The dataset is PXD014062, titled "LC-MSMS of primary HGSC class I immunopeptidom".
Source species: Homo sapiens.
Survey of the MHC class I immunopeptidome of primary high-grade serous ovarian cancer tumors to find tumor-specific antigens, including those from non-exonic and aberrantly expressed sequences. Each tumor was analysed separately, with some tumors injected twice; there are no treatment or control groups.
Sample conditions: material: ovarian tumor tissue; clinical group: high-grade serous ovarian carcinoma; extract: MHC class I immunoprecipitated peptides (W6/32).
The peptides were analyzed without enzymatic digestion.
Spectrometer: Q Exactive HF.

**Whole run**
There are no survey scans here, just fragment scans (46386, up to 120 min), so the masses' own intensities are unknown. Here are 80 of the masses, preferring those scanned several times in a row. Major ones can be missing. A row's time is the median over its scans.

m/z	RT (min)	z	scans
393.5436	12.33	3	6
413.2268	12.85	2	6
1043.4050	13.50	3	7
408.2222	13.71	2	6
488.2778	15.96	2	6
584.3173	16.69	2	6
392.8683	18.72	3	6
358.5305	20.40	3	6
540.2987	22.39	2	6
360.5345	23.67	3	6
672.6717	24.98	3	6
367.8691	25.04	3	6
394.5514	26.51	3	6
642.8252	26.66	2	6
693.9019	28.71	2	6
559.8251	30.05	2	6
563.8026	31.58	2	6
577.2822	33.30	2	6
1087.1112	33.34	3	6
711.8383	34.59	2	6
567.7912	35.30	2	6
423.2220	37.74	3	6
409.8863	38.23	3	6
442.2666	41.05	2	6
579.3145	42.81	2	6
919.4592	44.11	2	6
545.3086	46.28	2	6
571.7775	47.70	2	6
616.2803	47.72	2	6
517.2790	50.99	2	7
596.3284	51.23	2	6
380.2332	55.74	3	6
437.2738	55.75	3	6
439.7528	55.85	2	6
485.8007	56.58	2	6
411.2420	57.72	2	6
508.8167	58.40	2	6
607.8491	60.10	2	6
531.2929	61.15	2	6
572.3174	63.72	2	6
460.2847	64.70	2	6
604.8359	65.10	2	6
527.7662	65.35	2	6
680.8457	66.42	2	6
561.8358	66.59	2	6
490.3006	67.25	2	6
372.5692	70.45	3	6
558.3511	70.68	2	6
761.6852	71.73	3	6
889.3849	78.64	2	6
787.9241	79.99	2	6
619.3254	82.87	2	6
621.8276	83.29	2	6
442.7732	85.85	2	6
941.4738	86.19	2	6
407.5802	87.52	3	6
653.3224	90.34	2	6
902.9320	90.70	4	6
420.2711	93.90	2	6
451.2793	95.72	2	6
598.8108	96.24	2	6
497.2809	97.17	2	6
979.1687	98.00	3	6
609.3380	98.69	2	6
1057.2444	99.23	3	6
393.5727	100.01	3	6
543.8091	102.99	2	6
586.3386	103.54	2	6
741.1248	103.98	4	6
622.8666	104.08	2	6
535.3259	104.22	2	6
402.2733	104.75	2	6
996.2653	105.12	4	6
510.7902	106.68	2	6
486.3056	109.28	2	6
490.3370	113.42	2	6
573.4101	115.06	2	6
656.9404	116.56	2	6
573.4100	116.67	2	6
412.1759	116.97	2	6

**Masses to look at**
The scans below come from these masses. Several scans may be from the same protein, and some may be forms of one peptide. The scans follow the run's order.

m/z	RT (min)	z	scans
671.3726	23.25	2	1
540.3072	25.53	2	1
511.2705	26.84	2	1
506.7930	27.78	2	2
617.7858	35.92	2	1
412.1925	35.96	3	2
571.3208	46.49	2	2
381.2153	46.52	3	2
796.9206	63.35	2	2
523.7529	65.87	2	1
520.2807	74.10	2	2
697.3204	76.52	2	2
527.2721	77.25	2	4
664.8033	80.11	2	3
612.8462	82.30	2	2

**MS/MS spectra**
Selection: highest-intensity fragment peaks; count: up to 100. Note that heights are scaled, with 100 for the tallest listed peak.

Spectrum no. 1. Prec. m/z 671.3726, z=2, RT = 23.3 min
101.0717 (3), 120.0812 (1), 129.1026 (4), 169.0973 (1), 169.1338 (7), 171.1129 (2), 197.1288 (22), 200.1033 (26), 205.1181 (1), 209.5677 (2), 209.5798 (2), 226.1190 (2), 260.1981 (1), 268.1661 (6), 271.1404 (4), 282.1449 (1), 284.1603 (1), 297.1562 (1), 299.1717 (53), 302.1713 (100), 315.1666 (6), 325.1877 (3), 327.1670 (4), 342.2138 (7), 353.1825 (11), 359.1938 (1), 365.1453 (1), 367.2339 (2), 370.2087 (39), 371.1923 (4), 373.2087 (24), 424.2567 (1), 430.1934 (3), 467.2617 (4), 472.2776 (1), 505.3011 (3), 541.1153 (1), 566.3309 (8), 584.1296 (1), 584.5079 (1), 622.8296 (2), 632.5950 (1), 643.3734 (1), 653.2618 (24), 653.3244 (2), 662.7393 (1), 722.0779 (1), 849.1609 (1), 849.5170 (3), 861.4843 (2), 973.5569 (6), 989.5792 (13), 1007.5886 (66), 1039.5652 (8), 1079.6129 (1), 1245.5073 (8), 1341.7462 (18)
Match: no peptide assigned

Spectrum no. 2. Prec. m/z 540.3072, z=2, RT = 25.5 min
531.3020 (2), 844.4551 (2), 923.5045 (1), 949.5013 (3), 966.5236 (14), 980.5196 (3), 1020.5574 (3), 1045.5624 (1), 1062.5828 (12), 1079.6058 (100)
Match: RPRHSLNSL
ID confidence: 60%
Other contenders: none found
Protein: Lysine-specific demethylase 5B (KDM5B, Q9UGL1), if the peptide is right
Explained peaks: 923.5045: y8, 844.4551: b7-17, 531.3020: parent-18^2+, 1079.6058: parent

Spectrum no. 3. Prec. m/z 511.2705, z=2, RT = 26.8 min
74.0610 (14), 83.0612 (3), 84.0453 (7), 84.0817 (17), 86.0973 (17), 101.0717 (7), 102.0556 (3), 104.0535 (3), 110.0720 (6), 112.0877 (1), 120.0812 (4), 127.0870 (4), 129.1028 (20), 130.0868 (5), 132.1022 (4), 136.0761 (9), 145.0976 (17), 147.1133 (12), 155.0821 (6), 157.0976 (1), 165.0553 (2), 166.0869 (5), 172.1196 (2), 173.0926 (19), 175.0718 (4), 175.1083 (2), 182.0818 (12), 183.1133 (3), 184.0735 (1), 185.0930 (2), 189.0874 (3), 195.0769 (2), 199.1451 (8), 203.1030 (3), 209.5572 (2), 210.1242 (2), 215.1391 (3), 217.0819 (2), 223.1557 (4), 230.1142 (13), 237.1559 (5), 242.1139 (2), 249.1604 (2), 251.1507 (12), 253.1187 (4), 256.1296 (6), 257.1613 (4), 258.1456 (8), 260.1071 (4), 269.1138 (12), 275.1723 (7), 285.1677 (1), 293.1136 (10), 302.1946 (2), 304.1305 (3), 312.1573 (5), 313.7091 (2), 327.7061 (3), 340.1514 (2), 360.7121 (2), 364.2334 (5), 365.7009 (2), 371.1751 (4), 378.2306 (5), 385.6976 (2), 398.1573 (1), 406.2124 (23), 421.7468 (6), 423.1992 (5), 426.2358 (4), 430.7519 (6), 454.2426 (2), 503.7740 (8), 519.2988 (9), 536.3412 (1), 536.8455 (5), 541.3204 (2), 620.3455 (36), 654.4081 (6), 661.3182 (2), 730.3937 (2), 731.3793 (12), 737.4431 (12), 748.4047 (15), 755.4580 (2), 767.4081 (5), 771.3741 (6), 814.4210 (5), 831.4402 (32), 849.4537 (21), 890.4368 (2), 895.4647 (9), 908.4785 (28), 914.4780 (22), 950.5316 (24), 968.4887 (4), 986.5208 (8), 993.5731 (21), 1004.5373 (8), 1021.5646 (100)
Match: ATTQTIMQK
ID confidence: 99%
Other contenders: none found
Protein: DNA repair protein XRCC2 (XRCC2, O43543)
Explained peaks: 147.1133: y1, 275.1723: y2, 406.2124: y3, 519.2988: y4, 620.3455: y5, 748.4047: y6, 849.4537: y7, 173.0926: b2, 129.1028: y1-18, 130.0868: y1-17, 257.1613: y2-18, 258.1456: y2-17, 730.3937: y6-18, 731.3793: y6-17, 365.7009: y6-18^2+, 831.4402: y7-18, 155.0821: b2-18, 256.1296: b3-18, 145.0976: a2, 74.0610: imm T, 84.0453: imm Q-17, 84.0817: imm K-17, 86.0973: imm L/I, 101.0717: imm Q, 104.0535: imm M

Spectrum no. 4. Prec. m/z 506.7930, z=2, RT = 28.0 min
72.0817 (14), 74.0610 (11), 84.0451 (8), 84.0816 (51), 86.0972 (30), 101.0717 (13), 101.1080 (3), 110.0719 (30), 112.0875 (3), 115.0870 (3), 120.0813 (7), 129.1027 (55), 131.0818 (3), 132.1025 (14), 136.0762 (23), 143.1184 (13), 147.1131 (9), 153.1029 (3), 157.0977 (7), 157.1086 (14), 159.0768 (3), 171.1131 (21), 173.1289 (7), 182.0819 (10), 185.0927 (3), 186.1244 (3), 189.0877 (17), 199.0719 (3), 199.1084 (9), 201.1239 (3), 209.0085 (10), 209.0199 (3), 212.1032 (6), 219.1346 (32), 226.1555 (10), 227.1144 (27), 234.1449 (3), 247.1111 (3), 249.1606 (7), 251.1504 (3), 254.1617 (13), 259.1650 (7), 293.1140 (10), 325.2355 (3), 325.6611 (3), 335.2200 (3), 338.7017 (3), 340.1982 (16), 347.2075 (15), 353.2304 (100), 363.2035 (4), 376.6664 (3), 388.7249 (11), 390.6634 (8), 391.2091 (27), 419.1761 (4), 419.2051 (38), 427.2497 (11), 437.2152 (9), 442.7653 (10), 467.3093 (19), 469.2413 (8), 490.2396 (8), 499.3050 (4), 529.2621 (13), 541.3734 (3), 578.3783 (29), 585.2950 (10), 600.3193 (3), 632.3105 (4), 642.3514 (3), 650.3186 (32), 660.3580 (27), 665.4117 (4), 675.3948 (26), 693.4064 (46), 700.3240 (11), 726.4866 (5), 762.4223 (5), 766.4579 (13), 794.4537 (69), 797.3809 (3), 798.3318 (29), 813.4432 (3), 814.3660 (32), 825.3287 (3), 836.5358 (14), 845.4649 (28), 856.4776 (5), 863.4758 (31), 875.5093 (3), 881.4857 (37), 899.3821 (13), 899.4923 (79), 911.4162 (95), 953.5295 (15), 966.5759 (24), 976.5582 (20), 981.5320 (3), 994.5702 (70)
Match: RPVPKDTSL
ID confidence: 99%
Other contenders: none found
Protein: Protein cordon-bleu (COBL, O75128)
Explained peaks: 132.1025: y1, 219.1346: y2, 660.3580: y6, 856.4776: y8, 254.1617: b2, 353.2304: b3, 578.3783: b5, 693.4064: b6, 347.2075: b6^2+, 794.4537: b7, 881.4857: b8, 201.1239: y2-18, 642.3514: y6-18, 335.2200: b3-18, 675.3948: b6-18, 388.7249: b7-18^2+, 863.4758: b8-18, 325.2355: a3, 665.4117: a6, 766.4579: a7, 529.2621: internal-PKDTS, 72.0817: imm V, 74.0610: imm T, 84.0816: imm K-17, 86.0972: imm L/I, 101.1080: imm K, 112.0875: imm R-17

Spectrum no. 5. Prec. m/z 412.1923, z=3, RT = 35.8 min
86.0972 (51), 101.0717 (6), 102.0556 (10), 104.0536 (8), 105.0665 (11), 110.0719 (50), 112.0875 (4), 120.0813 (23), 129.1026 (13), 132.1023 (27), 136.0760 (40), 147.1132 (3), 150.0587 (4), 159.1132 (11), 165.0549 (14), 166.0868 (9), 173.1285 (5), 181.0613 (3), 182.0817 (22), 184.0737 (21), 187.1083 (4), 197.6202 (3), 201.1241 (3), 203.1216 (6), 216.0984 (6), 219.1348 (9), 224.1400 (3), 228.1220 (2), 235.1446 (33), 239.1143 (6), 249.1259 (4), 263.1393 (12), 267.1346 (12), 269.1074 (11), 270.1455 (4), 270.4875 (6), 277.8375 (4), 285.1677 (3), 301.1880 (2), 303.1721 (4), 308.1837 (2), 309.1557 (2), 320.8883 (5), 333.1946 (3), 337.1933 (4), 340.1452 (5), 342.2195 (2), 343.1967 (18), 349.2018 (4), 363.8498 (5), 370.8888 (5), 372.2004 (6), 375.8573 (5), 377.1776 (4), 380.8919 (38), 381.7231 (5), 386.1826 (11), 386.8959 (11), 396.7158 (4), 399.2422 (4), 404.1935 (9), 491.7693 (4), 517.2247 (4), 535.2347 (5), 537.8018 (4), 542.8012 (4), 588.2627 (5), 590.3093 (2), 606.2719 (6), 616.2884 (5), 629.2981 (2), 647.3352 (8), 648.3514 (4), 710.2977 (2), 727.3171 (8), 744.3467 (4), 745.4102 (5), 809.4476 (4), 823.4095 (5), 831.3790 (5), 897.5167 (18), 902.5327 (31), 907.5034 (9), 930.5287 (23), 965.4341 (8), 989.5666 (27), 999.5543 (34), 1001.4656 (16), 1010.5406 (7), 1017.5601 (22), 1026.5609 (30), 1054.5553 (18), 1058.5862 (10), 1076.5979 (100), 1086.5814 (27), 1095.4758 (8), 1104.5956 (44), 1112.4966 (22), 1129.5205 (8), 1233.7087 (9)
Match: SQRQEAMHTF
ID confidence: 99%
Other contenders: none found
Protein: Inositol 1,4,5-trisphosphate-gated calcium channel ITPR3 (ITPR3, Q14573)
Explained peaks: 166.0868: y1, 267.1346: y2, 404.1935: y3, 535.2347: y4, 606.2719: y5, 216.0984: b2, 372.2004: b3, 629.2981: b5, 831.3790: b7, 249.1259: y2-18, 386.1826: y3-18, 517.2247: y4-18, 588.2627: y5-18, 1001.4656: y8-18, 1129.5205: y9-18, 101.0717: imm Q, 102.0556: imm E, 104.0536: imm M, 110.0719: imm H, 112.0875: imm R-17, 120.0813: imm F

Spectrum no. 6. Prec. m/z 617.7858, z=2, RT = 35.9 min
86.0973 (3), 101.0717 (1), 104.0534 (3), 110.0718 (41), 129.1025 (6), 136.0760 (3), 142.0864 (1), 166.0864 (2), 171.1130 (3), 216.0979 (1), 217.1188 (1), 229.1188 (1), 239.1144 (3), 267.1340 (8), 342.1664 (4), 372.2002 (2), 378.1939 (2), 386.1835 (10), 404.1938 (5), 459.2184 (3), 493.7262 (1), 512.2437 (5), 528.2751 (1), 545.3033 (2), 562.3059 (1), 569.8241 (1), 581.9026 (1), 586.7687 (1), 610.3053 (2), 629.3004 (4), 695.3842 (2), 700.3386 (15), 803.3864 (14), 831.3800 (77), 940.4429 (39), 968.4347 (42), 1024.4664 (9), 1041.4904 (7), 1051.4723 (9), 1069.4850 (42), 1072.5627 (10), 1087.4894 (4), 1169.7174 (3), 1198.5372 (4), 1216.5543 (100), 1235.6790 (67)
The same neutral mass as scan 5, at another charge and at about the same time. Shared peaks include that scan's b2, b3, b5, b7, y1, y2 and y3.
Match: SQRQEAMHTF
ID confidence: 99%
Other contenders: none found
Protein: Inositol 1,4,5-trisphosphate-gated calcium channel ITPR3 (ITPR3, Q14573)
Explained peaks: 166.0864: y1, 267.1340: y2, 404.1938: y3, 216.0979: b2, 372.2002: b3, 629.3004: b5, 700.3386: b6, 831.3800: b7, 968.4347: b8, 1069.4850: b9, 386.1835: y3-18, 1051.4723: b9-18, 803.3864: a7, 940.4429: a8, 1041.4904: a9, 239.1144: internal-HT, 101.0717: imm Q, 104.0534: imm M, 110.0718: imm H

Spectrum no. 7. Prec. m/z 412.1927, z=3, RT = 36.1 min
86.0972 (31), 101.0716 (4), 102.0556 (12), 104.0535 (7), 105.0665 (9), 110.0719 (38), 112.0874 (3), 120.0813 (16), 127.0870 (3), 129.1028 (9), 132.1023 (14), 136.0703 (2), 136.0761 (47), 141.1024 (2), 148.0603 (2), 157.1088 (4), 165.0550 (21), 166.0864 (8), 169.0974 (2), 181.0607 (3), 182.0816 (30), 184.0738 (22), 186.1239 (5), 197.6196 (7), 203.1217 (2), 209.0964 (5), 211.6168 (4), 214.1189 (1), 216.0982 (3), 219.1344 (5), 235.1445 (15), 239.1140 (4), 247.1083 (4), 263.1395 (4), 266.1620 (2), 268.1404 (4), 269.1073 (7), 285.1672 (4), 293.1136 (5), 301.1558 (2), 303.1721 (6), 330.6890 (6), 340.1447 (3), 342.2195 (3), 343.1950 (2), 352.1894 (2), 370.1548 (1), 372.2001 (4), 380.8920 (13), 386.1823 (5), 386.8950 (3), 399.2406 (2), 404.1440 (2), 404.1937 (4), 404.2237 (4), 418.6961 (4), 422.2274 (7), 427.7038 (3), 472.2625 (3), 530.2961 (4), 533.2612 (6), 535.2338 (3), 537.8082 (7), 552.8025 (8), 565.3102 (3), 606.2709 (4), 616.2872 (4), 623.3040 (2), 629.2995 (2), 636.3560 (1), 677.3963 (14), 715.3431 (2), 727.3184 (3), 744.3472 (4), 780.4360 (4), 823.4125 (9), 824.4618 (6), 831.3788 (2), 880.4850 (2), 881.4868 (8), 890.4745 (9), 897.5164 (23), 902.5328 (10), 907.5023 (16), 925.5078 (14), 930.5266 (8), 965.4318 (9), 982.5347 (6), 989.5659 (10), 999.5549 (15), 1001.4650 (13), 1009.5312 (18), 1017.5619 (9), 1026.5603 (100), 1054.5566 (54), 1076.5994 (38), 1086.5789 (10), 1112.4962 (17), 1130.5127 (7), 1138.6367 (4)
Same neutral mass as scan 6, in a different charge state and at about the same time. The peaks in common include scan 6's b2, b3, b5, b7, y1 and y3.
Match: SQRQEAMHTF
ID confidence: 90%
Other contenders: none found
Protein: Inositol 1,4,5-trisphosphate-gated calcium channel ITPR3 (ITPR3, Q14573)
Explained peaks: 166.0864: y1, 404.1937: y3, 535.2338: y4, 606.2709: y5, 216.0982: b2, 372.2001: b3, 629.2995: b5, 831.3788: b7, 386.1823: y3-18, 1001.4650: y8-18, 1130.5127: y9-17, 101.0716: imm Q, 102.0556: imm E, 104.0535: imm M, 110.0719: imm H, 112.0874: imm R-17, 120.0813: imm F
Probable co-eluting peptide: RQHVRFTEY/3 at m/z 412.55, with 182.0816: y1, 285.1672: b2, 422.2274: b3, 677.3963: b5, 715.3431: y5, 824.4618: b6, 925.5078: b7, 1054.5566: b8

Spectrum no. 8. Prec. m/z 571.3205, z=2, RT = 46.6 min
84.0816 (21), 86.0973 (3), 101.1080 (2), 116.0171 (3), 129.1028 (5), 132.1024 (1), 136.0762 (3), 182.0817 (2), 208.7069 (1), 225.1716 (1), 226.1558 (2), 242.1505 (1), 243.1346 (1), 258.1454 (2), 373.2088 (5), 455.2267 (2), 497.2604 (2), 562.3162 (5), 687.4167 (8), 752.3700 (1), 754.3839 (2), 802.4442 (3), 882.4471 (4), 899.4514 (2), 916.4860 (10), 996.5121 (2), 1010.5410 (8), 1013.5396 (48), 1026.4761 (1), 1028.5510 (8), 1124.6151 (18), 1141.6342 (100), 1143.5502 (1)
Match: KPNDSRALQL
ID confidence: 99%
Other contenders: none found
Protein: Probable tRNA(His) guanylyltransferase (THG1L, Q9NWX6)
Explained peaks: 132.1024: y1, 687.4167: y6, 802.4442: y7, 916.4860: y8, 1013.5396: y9, 226.1558: b2, 455.2267: b4, 1010.5410: b9, 242.1505: y2-18, 243.1346: y2-17, 996.5121: y9-17, 752.3700: b7-17, 497.2604: b9-17^2+, 101.1080: a1, 562.3162: parent-18^2+, 1141.6342: parent, 84.0816: imm K-17, 86.0973: imm L/I

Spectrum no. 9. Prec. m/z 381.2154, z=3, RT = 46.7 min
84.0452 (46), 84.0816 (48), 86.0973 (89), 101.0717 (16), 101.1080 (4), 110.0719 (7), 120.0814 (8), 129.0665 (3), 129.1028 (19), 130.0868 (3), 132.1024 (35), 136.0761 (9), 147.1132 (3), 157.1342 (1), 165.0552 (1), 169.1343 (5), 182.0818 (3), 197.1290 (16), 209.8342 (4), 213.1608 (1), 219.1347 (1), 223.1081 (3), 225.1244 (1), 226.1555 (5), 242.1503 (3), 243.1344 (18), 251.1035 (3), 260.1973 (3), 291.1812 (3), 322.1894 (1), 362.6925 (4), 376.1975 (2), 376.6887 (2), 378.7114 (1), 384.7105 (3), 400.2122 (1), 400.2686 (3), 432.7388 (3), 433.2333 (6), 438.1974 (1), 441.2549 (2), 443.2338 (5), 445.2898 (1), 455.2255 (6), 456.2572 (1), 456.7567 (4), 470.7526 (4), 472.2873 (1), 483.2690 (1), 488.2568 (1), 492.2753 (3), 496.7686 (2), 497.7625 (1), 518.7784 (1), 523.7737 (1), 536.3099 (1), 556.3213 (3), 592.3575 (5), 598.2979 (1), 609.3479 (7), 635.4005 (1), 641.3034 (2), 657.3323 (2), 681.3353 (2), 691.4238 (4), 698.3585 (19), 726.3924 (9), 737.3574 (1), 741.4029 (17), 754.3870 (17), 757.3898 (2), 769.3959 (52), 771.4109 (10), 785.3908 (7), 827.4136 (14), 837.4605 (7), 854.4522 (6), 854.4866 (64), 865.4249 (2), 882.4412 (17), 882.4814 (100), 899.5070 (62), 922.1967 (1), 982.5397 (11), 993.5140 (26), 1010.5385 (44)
The same neutral mass as scan 8, at another charge and at about the same time. Shared peaks include that scan's b2, b4, b9 and y1.
Match: KPNDSRALQL
ID confidence: 99%
Other contenders: none found
Protein: Probable tRNA(His) guanylyltransferase (THG1L, Q9NWX6)
Explained peaks: 132.1024: y1, 226.1555: b2, 455.2255: b4, 698.3585: b6, 769.3959: b7, 882.4814: b8, 1010.5385: b9, 242.1503: y2-18, 243.1344: y2-17, 322.1894: b3-18, 438.1974: b4-17, 681.3353: b6-17, 376.1975: b7-18^2+, 376.6887: b7-17^2+, 432.7388: b8-18^2+, 433.2333: b8-17^2+, 993.5140: b9-17, 496.7686: b9-18^2+, 101.1080: a1, 741.4029: a7, 854.4866: a8, 982.5397: a9, 641.3034: internal-PNDSRA, 84.0452: imm Q-17, 84.0816: imm K-17, 86.0973: imm L/I, 101.0717: imm Q

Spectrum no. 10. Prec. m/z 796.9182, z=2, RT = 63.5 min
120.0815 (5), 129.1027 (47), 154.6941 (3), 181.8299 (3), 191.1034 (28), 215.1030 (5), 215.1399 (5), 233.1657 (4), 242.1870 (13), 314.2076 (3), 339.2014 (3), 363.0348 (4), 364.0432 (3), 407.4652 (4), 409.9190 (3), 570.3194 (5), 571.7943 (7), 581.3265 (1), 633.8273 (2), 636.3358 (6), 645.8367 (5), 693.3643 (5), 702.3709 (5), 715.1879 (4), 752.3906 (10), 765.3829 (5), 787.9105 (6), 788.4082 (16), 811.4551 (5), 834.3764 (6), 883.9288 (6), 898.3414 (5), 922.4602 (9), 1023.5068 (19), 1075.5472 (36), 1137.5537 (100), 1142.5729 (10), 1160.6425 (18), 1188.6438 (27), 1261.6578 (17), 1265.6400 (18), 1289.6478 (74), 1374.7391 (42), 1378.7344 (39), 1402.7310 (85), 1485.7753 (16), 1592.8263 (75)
Match: VDLKNTGREEFLTA
ID confidence: 99%
Other contenders: none found
Protein: IgGFc-binding protein (FCGBP, Q9Y6R7)
Explained peaks: 191.1034: y2, 922.4602: y8, 1023.5068: y9, 1137.5537: y10, 1265.6400: y11, 1378.7344: y12, 215.1030: b2, 570.3194: b5, 1142.5729: b10, 571.7943: b10^2+, 1289.6478: b11, 1402.7310: b12, 752.3906: b13^2+, 693.3643: b12-17^2+, 1485.7753: b13-18, 1261.6578: a11, 1374.7391: a12, 787.9105: parent-18^2+, 788.4082: parent-17^2+, 1592.8263: parent, 215.1399: internal-LT, 242.1870: internal-LK, 120.0815: imm F

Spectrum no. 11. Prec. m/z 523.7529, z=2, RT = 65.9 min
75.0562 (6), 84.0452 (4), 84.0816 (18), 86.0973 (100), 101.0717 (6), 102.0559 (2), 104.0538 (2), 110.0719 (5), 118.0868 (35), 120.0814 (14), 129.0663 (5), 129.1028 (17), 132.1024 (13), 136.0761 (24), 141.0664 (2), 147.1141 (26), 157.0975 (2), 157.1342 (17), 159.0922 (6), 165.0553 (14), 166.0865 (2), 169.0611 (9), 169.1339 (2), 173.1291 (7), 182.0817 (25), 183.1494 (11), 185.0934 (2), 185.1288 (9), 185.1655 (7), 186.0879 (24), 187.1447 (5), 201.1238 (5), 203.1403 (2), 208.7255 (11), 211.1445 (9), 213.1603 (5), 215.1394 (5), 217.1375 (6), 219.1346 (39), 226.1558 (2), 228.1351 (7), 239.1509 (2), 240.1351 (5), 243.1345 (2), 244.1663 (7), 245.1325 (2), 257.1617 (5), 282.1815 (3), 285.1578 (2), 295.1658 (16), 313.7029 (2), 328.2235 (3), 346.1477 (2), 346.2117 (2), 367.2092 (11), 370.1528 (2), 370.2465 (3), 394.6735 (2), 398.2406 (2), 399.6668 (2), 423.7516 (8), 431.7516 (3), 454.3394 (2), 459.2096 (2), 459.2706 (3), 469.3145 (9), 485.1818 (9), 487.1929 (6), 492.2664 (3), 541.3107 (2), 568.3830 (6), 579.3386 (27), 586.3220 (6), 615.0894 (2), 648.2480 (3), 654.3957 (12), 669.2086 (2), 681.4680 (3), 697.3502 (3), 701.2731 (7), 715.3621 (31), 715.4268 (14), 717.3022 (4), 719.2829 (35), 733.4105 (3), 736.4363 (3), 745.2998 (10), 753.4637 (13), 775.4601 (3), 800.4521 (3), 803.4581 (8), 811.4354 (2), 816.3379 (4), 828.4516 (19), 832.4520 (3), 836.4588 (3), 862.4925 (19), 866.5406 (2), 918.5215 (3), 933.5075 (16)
Match: TMHDYAPLV
ID confidence: 99%
Other contenders: none found
Protein: Inositol 1,4,5-trisphosphate-gated calcium channel ITPR3 (ITPR3, Q14573)
Explained peaks: 118.0868: y1, 328.2235: y3, 370.1528: b3, 485.1818: b4, 648.2480: b5, 719.2829: b6, 816.3379: b7, 213.1603: y2-18, 701.2731: b6-18, 399.6668: b7-18^2+, 282.1815: internal-APL, 487.1929: internal-HDYA, 86.0973: imm L/I, 104.0538: imm M, 110.0719: imm H, 136.0761: imm Y
Probable co-eluting peptide: GQVQKIVLY/2 at m/z 524.31, with 182.0817: y1, 186.0879: b2, 285.1578: b3, 295.1658: y2, 541.3107: b5, 654.3957: b6, 753.4637: b7

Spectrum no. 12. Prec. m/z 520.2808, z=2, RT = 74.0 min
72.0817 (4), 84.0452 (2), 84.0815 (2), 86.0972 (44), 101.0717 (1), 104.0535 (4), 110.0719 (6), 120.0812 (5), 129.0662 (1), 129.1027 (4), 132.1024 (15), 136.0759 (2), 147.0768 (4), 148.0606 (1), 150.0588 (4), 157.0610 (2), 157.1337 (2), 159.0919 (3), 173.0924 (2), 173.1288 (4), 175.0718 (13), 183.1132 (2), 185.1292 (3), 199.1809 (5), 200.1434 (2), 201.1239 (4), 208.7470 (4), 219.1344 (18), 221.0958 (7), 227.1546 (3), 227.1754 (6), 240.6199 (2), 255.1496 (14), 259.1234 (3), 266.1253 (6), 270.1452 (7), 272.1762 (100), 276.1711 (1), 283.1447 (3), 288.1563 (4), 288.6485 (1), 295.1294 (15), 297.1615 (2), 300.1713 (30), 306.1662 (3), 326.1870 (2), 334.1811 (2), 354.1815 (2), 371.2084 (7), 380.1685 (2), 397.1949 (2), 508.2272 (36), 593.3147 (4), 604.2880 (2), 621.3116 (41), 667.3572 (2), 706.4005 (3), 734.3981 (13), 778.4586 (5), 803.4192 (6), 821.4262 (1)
Match: HQNQLLSSL
ID confidence: 99%
Other contenders: none found
Protein: mRNA decay activator protein ZFP36L1 (ZFP36L1, Q07352)
Explained peaks: 132.1024: y1, 219.1344: y2, 306.1662: y3, 266.1253: b2, 380.1685: b3, 508.2272: b4, 621.3116: b5, 734.3981: b6, 821.4262: b7, 201.1239: y2-18, 288.1563: y3-18, 604.2880: b5-17, 803.4192: b7-18, 593.3147: a5, 706.4005: a6, 147.0768: internal-SS-28, 157.0610: internal-SS-18, 175.0718: internal-SS, 199.1809: internal-LL-28, 227.1754: internal-LL, 84.0452: imm Q-17, 86.0972: imm L/I, 101.0717: imm Q, 110.0719: imm H

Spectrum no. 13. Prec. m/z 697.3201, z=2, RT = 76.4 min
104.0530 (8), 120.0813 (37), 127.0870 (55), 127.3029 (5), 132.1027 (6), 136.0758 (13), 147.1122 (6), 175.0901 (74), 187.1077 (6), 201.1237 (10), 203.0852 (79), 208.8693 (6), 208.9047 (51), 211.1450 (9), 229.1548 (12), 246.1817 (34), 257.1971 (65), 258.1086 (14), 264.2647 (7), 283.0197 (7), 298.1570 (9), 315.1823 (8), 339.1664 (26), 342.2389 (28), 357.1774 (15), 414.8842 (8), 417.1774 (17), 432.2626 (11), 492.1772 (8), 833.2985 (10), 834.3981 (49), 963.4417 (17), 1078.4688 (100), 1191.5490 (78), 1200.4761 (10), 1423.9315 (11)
Match: AMIDEGETDWKV
ID confidence: 99%
Other contenders: none found
Protein: Inorganic pyrophosphatase (PPA1, Q15181)
Explained peaks: 246.1817: y2, 432.2626: y3, 834.3981: y7, 963.4417: y8, 1078.4688: y9, 1191.5490: y10, 203.0852: b2, 229.1548: y2-17, 298.1570: b3-18, 175.0901: a2, 315.1823: internal-WK, 104.0530: imm M

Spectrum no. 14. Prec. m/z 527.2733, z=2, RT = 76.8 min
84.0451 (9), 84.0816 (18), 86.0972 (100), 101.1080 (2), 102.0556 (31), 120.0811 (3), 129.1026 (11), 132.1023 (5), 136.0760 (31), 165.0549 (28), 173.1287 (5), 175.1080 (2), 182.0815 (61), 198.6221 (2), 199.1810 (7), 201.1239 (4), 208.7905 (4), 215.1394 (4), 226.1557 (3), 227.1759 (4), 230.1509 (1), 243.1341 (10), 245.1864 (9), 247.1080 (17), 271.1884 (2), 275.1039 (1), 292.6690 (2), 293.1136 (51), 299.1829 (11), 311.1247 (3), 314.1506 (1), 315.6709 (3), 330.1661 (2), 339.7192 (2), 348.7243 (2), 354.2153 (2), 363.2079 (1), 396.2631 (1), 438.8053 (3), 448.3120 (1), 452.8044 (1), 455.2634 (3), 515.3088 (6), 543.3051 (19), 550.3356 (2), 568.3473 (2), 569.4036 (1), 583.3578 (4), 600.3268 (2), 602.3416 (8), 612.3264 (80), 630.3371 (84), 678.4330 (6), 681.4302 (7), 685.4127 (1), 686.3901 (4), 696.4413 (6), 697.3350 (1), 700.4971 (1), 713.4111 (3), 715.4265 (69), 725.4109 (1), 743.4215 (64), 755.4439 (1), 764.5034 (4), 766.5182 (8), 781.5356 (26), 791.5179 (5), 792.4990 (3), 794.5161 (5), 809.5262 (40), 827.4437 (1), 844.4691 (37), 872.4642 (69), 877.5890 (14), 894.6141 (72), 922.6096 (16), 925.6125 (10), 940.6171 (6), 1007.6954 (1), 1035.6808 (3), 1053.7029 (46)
Match: RAAPFSLEY
ID confidence: 99%
Other contenders: none found
Protein: Inorganic pyrophosphatase (PPA1, Q15181)
Explained peaks: 182.0815: y1, 311.1247: y2, 299.1829: b3, 198.6221: b4^2+, 543.3051: b5, 630.3371: b6, 315.6709: b6^2+, 743.4215: b7, 872.4642: b8, 293.1136: y2-18, 612.3264: b6-18, 725.4109: b7-18, 363.2079: b7-18^2+, 271.1884: a3, 515.3088: a5, 602.3416: a6, 715.4265: a7, 844.4691: a8, 173.1287: internal-SL-28, 201.1239: internal-SL, 215.1394: internal-LE-28, 243.1341: internal-LE, 330.1661: internal-SLE, 84.0451: imm E-18, 86.0972: imm L/I, 102.0556: imm E, 120.0811: imm F, 136.0760: imm Y
Probable co-eluting peptide: KPQTKLLIL/2 at m/z 527.36, with 132.1023: y1, 226.1557: b2, 245.1864: y2, 354.2153: b3, 455.2634: b4, 583.3578: b5, 696.4413: b6, 700.4971: y6, 809.5262: b7, 922.6096: b8, 925.6125: y8

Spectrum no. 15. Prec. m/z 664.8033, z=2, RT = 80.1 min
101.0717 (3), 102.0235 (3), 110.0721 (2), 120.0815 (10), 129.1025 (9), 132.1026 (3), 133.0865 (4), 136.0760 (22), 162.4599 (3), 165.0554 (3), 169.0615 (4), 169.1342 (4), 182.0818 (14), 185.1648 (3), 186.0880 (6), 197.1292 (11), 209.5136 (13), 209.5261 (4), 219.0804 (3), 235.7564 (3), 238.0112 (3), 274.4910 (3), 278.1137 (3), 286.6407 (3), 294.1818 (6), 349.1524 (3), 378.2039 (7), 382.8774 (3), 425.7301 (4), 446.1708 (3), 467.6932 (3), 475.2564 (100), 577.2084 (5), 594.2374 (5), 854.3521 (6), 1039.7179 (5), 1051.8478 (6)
Match: GQYNMPYPPVY
ID confidence: 99%
Other contenders: none found
Protein: Programmed cell death 6-interacting protein (PDCD6IP, Q8WUM4)
Explained peaks: 182.0818: y1, 378.2039: y3, 475.2564: y4, 186.0880: b2, 349.1524: b3, 594.2374: b5, 854.3521: b7, 169.0615: b2-17, 446.1708: b4-17, 577.2084: b5-17, 169.1342: internal-PV-28, 197.1292: internal-PV, 278.1137: internal-YN, 294.1818: internal-PPV, 101.0717: imm Q, 136.0760: imm Y

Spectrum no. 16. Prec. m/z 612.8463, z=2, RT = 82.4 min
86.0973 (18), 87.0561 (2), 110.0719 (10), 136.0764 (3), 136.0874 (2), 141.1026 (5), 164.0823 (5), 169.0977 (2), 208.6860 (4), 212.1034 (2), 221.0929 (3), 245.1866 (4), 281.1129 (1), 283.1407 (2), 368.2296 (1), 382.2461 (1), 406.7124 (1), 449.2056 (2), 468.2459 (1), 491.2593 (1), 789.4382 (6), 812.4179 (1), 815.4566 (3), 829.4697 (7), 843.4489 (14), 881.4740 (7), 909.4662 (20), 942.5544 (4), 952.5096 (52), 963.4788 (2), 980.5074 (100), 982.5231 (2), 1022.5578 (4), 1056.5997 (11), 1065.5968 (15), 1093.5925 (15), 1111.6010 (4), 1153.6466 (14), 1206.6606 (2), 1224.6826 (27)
Match: APNLGRSFHIL
ID confidence: 99%
Other contenders: none found
Protein: Nucleoporin SEH1 (SEH1L, Q96EE3)
Explained peaks: 245.1866: y2, 382.2461: y3, 829.4697: y7, 942.5544: y8, 1056.5997: y9, 1153.6466: y10, 169.0977: b2, 283.1407: b3, 843.4489: b8, 980.5074: b9, 1093.5925: b10, 963.4788: b9-17, 141.1026: a2, 815.4566: a8, 952.5096: a9, 1065.5968: a10, 1224.6826: parent, 212.1034: internal-PN, 86.0973: imm L/I, 87.0561: imm N, 110.0719: imm H

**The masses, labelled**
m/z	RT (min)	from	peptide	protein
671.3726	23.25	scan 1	no label	-
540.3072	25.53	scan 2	RPRHSLNSL (uncertain)	KDM5B, if the peptide is right
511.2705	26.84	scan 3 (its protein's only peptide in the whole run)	ATTQTIMQK	XRCC2 (rests on one peptide)
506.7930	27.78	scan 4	RPVPKDTSL	COBL
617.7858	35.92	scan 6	SQRQEAMHTF	ITPR3
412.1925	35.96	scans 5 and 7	SQRQEAMHTF	ITPR3
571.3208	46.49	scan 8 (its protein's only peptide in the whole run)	KPNDSRALQL	THG1L (rests on one peptide)
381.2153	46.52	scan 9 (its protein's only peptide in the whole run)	KPNDSRALQL	THG1L (rests on one peptide)
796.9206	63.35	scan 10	VDLKNTGREEFLTA	FCGBP
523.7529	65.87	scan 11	TMHDYAPLV	ITPR3
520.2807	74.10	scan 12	HQNQLLSSL	ZFP36L1
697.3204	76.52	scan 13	AMIDEGETDWKV	PPA1
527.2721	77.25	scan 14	RAAPFSLEY	PPA1
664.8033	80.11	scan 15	GQYNMPYPPVY	PDCD6IP
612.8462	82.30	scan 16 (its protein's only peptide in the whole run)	APNLGRSFHIL	SEH1L (rests on one peptide)

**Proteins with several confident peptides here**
- Scans 5, 6, 7 and 11: 2 peptides of Inositol 1,4,5-trisphosphate-gated calcium channel ITPR3 (ITPR3, Q14573). These scans cover residues 1063-1071 and 1083-1092 of its 2671 residues.
- Scans 13 and 14: 2 peptides of Inorganic pyrophosphatase (PPA1, Q15181). These scans cover residues 9-17 and 145-156 of its 289 residues.